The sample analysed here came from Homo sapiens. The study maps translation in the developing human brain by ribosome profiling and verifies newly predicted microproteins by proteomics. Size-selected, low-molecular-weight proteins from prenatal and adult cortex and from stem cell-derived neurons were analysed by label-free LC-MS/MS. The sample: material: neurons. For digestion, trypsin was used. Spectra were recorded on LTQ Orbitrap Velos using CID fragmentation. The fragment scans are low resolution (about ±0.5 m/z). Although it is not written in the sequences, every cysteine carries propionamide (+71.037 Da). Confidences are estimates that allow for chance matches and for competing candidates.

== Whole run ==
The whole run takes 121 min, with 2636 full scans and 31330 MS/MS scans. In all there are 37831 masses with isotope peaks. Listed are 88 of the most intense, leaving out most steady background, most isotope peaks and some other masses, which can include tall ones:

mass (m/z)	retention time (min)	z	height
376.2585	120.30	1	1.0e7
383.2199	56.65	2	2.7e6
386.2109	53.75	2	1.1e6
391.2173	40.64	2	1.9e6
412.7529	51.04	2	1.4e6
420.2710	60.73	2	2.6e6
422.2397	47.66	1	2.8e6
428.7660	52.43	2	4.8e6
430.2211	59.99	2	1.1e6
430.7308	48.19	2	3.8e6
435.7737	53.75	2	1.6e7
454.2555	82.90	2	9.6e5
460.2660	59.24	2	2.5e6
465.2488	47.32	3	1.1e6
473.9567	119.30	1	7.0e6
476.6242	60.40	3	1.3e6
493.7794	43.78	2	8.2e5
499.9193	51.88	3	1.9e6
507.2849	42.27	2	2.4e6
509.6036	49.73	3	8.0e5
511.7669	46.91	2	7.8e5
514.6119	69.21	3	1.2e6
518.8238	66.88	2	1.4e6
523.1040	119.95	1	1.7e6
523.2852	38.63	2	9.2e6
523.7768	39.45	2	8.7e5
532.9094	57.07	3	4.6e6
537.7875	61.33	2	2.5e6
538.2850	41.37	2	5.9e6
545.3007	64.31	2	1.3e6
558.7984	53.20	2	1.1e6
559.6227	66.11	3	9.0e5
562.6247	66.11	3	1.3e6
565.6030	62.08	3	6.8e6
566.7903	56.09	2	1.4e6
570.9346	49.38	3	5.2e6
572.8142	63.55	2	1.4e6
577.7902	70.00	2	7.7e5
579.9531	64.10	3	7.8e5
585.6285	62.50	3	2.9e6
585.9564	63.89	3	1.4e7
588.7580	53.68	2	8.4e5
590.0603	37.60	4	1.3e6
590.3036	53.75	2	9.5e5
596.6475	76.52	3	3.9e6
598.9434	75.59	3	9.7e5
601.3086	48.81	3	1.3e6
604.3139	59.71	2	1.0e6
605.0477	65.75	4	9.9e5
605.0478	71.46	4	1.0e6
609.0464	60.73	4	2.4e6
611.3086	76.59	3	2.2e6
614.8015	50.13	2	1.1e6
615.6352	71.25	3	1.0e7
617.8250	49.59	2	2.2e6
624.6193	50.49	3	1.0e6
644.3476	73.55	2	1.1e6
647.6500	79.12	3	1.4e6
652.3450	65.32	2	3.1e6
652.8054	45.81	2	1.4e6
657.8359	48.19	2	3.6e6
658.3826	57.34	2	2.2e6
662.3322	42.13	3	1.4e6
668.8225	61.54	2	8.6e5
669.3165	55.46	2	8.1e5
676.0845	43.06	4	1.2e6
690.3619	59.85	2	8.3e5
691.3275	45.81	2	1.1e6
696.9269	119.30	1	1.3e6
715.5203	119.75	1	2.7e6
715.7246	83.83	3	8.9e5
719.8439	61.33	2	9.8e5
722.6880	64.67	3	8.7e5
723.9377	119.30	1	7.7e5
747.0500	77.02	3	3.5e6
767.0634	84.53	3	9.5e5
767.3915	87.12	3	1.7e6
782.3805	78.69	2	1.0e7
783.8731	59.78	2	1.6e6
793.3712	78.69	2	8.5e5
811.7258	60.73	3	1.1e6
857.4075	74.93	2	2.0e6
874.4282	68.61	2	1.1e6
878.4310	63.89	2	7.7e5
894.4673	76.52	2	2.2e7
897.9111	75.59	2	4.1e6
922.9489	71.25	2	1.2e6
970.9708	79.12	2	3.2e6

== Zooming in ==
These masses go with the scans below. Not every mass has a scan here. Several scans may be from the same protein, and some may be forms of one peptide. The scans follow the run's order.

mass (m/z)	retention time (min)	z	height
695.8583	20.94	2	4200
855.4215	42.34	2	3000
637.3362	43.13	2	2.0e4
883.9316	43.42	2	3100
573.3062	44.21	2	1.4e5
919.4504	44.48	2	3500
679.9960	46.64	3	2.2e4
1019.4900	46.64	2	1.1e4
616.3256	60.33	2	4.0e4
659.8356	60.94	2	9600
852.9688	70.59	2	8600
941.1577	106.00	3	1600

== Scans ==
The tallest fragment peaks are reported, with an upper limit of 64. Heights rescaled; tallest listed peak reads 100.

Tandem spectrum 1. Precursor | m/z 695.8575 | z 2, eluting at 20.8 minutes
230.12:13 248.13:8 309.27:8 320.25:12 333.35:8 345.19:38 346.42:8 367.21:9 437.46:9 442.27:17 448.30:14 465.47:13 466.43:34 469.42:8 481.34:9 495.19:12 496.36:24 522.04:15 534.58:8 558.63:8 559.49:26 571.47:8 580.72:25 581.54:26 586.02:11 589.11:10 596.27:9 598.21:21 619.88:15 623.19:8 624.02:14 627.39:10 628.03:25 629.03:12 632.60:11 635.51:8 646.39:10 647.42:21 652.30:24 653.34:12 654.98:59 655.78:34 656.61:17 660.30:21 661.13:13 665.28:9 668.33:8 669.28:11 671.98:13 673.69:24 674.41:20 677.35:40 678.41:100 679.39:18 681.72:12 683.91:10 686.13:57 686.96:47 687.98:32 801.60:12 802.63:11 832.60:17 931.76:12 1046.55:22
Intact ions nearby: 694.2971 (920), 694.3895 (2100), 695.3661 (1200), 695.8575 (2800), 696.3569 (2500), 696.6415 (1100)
Call: TETQEKN(deam)TLPTK 99%
Source protein: Thymosin beta-10 (TMSB10, P63313)
Assigned peaks: 345.19: y3; 466.43: y8++; 559.49: y5; 1046.55: b9; 674.41: y6; 442.27: b4-H2O; 832.60: b7; 589.11: b5; 248.13: y2

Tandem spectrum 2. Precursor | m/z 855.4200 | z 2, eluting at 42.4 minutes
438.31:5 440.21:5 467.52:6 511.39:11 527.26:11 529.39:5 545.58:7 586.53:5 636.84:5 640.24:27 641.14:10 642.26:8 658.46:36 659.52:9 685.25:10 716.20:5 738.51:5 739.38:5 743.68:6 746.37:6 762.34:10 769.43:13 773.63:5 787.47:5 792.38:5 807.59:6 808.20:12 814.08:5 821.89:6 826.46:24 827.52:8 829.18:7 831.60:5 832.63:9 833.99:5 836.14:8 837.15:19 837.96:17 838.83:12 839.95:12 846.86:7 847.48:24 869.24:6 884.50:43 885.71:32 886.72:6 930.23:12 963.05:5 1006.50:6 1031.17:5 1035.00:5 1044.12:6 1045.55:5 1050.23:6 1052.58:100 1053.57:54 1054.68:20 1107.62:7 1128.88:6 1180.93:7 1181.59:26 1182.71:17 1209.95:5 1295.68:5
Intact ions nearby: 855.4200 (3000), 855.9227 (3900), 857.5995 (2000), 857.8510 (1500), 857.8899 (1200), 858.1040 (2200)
Call: ATGDAIEPAPPSQGAEAK 90%
Source protein: MARCKS-related protein (MARCKSL1, P49006)
Assigned peaks: 1052.58: y11; 1053.57: y11 iso1; 884.50: y9; 658.46: b7; 640.24: b7-H2O; 1181.59: y12; 826.46: b9; 1182.71: y12 iso1; 769.43: y8-H2O or y16++; 511.39: b6-H2O; 641.14: b7-H2O iso1; 659.52: b7 iso1; 827.52: b9 iso1; 1107.62: b12; 787.47: y8; 529.39: b6

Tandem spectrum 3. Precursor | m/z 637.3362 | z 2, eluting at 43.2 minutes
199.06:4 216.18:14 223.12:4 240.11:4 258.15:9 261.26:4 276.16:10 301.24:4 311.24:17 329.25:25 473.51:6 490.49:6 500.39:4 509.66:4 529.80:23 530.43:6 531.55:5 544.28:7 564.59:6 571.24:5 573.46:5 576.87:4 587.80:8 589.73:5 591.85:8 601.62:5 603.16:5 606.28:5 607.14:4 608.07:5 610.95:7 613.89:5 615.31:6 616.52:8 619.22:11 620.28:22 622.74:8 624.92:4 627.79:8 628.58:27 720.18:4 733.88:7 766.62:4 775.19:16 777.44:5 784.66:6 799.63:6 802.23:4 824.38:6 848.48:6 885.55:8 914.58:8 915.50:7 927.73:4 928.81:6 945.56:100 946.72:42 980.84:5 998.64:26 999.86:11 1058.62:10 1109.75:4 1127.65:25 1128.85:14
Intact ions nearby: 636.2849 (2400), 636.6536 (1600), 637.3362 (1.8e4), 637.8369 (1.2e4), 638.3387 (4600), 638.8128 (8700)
Call: NTLPTKETIEQ 99%
Source protein: Thymosin beta-10 (TMSB10, P63313)
Assigned peaks: 945.56: y8; 946.72: y8 iso1; 628.58: precursor-H2O++; 998.64: b9; 329.25: b3; 1127.65: b10; 529.80: y9++; 311.24: b3-H2O; 216.18: b2; 619.22: y5; 1058.62: y9; 276.16: y2; 258.15: y2-H2O; 885.55: b8; 848.48: y7; 199.06: b2-NH3; 301.24: a3

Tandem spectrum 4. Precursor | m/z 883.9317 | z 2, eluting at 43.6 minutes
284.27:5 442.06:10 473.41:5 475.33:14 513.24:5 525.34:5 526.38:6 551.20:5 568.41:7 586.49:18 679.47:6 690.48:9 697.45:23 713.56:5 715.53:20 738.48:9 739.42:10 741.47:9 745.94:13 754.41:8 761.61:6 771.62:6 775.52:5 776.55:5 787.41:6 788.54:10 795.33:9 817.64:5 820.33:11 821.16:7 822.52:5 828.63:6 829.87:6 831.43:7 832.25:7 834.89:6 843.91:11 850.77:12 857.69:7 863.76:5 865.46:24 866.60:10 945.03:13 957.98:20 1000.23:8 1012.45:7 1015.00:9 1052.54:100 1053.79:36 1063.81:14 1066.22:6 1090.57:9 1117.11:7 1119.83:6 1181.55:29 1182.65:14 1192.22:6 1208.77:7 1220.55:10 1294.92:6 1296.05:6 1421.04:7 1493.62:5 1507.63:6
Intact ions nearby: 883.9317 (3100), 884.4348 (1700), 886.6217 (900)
Relative to scan 2, the neutral mass is about 57.02 Da heavier. Recurring here: that scan's y8, y11 and y12. Moved by the same mass: scan 2's b6 to 586.49 (b7 here), b7 to 715.53 (b8 here).
Call: GATGDAIEPAPPSQGAEAK 90%
Source protein: MARCKS-related protein (MARCKSL1, P49006)
Assigned peaks: 1052.54: y11; 1181.55: y12; 865.46: b10-H2O; 697.45: b8-H2O; 715.53: b8; 586.49: b7; 1182.65: y12 iso1; 475.33: y5; 820.33: y17++; 866.60: b10-H2O iso1; 690.48: y7; 568.41: b7-H2O; 787.41: y8; 1294.92: y13; 473.41: b6

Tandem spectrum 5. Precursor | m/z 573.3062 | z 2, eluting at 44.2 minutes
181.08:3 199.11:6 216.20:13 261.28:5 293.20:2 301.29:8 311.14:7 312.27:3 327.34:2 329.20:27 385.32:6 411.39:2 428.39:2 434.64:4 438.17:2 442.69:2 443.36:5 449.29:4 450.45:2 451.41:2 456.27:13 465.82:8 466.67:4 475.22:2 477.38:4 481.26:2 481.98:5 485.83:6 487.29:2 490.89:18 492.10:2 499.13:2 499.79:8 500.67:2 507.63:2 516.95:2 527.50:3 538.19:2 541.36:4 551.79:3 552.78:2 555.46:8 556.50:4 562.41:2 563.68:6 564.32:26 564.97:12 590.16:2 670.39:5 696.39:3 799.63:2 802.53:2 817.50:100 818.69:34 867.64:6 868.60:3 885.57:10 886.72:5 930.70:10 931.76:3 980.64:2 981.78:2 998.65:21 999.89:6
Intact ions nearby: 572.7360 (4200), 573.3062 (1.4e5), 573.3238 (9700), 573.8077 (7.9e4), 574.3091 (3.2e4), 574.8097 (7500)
Relative to scan 3, the neutral mass is about 128.06 Da lighter. Shared peaks include that scan's b2, b3, b8 and b9. Moved by the same mass, divided by the ion's charge: that scan's y8 to 817.50 (y7 here), y9 to 930.70 (y8 here), y9++ to 465.82 (y8++ here).
Call: NTLPTKETIE 99%
Source protein: Thymosin beta-10 (TMSB10, P63313)
Assigned peaks: 817.50: y7; 818.69: y7 iso1; 329.20: b3; 564.32: precursor-H2O++; 998.65: b9; 490.89: b9-H2O++; 216.20: b2; 930.70: y8; 885.57: b8; 499.79: b9++; 465.82: y8++; 301.29: a3; 199.11: b2-NH3; 867.64: b8-H2O; 886.72: b8 iso1; 261.28: y2; 527.50: b5; 931.76: y8 iso1; 980.64: b9-H2O

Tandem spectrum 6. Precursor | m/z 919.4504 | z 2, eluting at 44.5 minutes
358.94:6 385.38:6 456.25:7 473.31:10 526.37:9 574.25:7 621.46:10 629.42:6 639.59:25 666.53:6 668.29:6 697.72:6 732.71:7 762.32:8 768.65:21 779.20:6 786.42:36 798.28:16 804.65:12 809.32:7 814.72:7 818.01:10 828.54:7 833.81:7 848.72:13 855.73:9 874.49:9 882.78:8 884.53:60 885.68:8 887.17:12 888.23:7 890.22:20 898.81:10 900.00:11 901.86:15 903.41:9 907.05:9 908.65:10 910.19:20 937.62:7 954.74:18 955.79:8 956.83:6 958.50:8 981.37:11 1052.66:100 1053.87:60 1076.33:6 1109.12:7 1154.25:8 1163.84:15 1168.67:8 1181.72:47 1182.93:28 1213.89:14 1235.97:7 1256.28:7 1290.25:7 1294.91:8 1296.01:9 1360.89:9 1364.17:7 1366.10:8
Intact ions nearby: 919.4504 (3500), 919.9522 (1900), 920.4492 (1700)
Against scan 4, the neutral mass is about 71.04 Da heavier. Recurring here: scan 4's y11, y12 and y13. Shifted by that mass, divided by the ion's charge: scan 4's b8 to 786.42 (b9 here), y17++ to 855.73 (y18++ here).
Call: AGATGDAIEPAPPSQGAEAK 90%
Source protein: MARCKS-related protein (MARCKSL1, P49006)
Assigned peaks: 1052.66: y11; 884.53: y9; 1181.72: y12; 786.42: b9; 473.31: b6; 526.37: b7-H2O; 855.73: y18++; 885.68: y9 iso1; 1294.91: y13; 937.62: y10-H2O; 456.25: b6-NH3; 629.42: a8

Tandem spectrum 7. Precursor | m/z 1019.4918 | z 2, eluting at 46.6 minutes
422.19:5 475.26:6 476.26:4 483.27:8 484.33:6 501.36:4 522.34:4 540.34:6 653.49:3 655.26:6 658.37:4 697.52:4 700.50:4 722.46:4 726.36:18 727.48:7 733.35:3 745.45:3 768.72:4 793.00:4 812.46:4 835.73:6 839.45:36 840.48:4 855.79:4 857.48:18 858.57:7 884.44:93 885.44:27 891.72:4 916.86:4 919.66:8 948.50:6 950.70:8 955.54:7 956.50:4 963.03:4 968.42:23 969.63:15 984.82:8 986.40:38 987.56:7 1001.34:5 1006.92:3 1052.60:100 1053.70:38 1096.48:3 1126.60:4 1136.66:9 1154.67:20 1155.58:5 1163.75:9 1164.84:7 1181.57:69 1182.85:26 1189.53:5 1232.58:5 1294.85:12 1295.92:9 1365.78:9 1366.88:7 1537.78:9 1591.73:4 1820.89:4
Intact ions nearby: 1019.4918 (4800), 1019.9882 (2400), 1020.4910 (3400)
Relative to scan 6, this peptide measures about 200.08 Da heavier. Shared peaks include scan 6's y9, y11, y12 and y13. Shifted by that mass: scan 6's b9 to 986.40 (b11 here).
Call: EAAGATGDAIEPAPPSQGAEAK 99%
Source protein: MARCKS-related protein (MARCKSL1, P49006)
Assigned peaks: 1052.60: y11; 884.44: y9; 1181.57: y12; 986.40: b11; 1053.70: y11 iso1; 839.45: b10-H2O; 885.44: y9 iso1; 968.42: b11-H2O; 1154.67: b13; 726.36: b9-H2O; 857.48: b10; 1294.85: y13; 1365.78: y14; 1537.78: y16; 1163.75: y12-H2O; 1136.66: b13-H2O; 1295.92: y13 iso1; 483.27: b6-H2O; 919.66: y20++; 727.48: b9-H2O iso1; 987.56: b11 iso1; 955.54: y10; 1366.88: y14 iso1; 858.57: b10 iso1; 1164.84: y12-H2O iso1; 655.26: b8-H2O; 475.26: y5; 540.34: b7-H2O; 1155.58: b13 iso1; 1126.60: a13; 840.48: b10-H2O iso1; 501.36: b6; 956.50: y10 iso1

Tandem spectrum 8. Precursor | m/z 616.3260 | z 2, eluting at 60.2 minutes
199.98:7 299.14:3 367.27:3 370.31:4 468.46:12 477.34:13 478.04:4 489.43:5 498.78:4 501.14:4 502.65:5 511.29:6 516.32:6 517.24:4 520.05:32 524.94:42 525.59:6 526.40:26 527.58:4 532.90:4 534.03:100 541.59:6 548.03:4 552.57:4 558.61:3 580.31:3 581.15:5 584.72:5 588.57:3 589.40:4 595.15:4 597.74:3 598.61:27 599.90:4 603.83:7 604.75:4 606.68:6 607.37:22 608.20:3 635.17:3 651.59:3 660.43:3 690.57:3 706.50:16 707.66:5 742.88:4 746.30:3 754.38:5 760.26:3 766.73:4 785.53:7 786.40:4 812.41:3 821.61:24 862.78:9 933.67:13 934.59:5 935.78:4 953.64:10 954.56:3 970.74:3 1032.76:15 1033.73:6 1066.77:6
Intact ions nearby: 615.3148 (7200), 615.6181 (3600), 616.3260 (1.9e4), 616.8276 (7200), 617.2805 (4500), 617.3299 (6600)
Call: AQVARPGGDTIF 99%
Source protein: Adenosine 5'-monophosphoramidase HINT1 (HINT1, P49773)
Assigned peaks: 534.03: b11++; 524.94: b11-H2O++; 526.40: b5; 607.37: precursor-H2O++; 706.50: y7; 1032.76: y10; 933.67: y9; 477.34: y4-H2O or b10++; 468.46: b10-H2O++; 953.64: b10; 862.78: y8; 1066.77: b11; 1033.73: y10 iso1; 707.66: y7 iso1; 934.59: y9 iso1; 552.57: y5; 527.58: b5 iso1; 370.31: b4; 954.56: b10 iso1

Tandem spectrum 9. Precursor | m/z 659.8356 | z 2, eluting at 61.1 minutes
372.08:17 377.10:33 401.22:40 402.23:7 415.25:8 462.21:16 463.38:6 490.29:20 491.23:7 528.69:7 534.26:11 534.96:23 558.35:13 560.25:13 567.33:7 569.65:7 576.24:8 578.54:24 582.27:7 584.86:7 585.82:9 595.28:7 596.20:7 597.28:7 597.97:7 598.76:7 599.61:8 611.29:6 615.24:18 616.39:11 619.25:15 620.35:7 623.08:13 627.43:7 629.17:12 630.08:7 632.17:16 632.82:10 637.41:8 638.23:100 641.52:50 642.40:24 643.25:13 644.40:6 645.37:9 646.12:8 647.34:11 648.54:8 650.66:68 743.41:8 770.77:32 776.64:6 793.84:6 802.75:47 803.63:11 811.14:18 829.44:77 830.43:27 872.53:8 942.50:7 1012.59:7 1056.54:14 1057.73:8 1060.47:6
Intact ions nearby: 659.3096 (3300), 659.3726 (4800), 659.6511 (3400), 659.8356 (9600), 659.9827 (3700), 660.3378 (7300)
Call: FDPESNINGVVK 99%
Source protein: Sterile alpha motif domain-containing protein 9 (SAMD9, Q5K651)
Assigned peaks: 650.66: precursor-H2O++; 1056.54: y10; 558.35: b5-H2O; 629.17: y6; 1057.73: y10 iso1; 743.41: y7; 576.24: b5; 942.50: y9-NH3

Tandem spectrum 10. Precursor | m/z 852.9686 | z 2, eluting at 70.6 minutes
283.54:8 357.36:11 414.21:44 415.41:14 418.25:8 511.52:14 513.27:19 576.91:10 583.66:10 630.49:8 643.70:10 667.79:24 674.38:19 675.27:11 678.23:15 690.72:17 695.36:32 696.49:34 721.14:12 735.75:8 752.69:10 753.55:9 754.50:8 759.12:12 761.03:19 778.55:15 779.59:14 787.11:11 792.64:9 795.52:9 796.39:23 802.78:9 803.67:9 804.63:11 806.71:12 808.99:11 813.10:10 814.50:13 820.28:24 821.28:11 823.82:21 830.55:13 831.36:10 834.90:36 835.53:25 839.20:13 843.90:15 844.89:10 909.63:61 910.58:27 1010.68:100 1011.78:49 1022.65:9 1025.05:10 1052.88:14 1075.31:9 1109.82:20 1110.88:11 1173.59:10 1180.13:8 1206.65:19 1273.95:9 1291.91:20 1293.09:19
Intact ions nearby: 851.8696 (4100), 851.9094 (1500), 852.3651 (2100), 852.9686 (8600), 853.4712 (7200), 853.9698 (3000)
Call: LAEGPQVTGPIEVPAAR 99%
Source protein: Cysteine-rich protein 2 (CRIP2, P52943)
Assigned peaks: 1010.68: y10; 909.63: y9; 1011.78: y10 iso1; 414.21: y4; 696.49: y14++; 695.36: b7; 910.58: y9 iso1; 835.53: b9-H2O or y8-NH3; 796.39: b8; 1109.82: y11; 1291.91: b13; 761.03: y15++; 513.27: y5; 1293.09: b13 iso1; 778.55: b8-H2O; 843.90: precursor-H2O++; 415.41: y4 iso1; 1110.88: y11 iso1

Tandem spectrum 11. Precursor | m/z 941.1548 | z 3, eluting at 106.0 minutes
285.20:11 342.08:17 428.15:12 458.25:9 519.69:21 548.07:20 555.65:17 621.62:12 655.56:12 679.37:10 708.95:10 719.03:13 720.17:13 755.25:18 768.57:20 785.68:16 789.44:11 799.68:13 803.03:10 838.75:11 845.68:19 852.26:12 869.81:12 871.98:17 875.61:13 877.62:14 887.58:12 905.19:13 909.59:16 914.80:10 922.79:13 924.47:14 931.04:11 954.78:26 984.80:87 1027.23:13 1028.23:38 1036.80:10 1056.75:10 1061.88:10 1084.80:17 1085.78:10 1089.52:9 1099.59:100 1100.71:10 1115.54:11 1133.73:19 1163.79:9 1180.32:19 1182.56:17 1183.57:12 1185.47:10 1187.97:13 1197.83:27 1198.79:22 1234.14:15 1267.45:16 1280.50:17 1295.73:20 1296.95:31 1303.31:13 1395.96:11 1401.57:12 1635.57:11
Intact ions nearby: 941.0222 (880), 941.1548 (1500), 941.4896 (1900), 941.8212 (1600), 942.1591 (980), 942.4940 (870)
Call: LVPMGGVMSGAVPAAAAQEAVEEDIPIAK 45%; alternatively anything else 55%
Source protein: Large ribosomal subunit protein bL12m (MRPL12, P52815), if the peptide is right
Assigned peaks: 1099.59: b12; 1197.83: b25++; 954.78: b21++; 768.57: y7-NH3 or b8-NH3; 1084.80: y10 or y22++; 555.65: b6; 785.68: y7 or b8; 905.19: b20++; 869.81: b19++; 1395.96: y13-NH3; 1100.71: b12 iso1; 914.80: y8

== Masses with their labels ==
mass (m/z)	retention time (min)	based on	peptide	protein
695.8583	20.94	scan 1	TETQEKN(deam)TLPTK	TMSB10
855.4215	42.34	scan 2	ATGDAIEPAPPSQGAEAK	MARCKSL1
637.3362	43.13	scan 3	NTLPTKETIEQ	TMSB10
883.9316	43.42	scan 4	GATGDAIEPAPPSQGAEAK	MARCKSL1
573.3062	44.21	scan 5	NTLPTKETIE	TMSB10
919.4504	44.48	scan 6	AGATGDAIEPAPPSQGAEAK	MARCKSL1
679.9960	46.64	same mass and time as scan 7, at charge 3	EAAGATGDAIEPAPPSQGAEAK	MARCKSL1
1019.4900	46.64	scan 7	EAAGATGDAIEPAPPSQGAEAK	MARCKSL1
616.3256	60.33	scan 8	AQVARPGGDTIF	HINT1
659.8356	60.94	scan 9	FDPESNINGVVK	SAMD9
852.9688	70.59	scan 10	LAEGPQVTGPIEVPAAR	CRIP2
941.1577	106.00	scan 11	LVPMGGVMSGAVPAAAAQEAVEEDIPIAK (only a guess)	MRPL12, if the peptide is right

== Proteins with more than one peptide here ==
- Scans 1, 3 and 5: 3 peptides of Thymosin beta-10 (TMSB10, P63313). These scans cover residues 21-37 of its 44 residues.
- Scans 2, 4, 6 and 7: 4 peptides of MARCKS-related protein (MARCKSL1, P49006). These scans cover residues 56-77 of its 195 residues.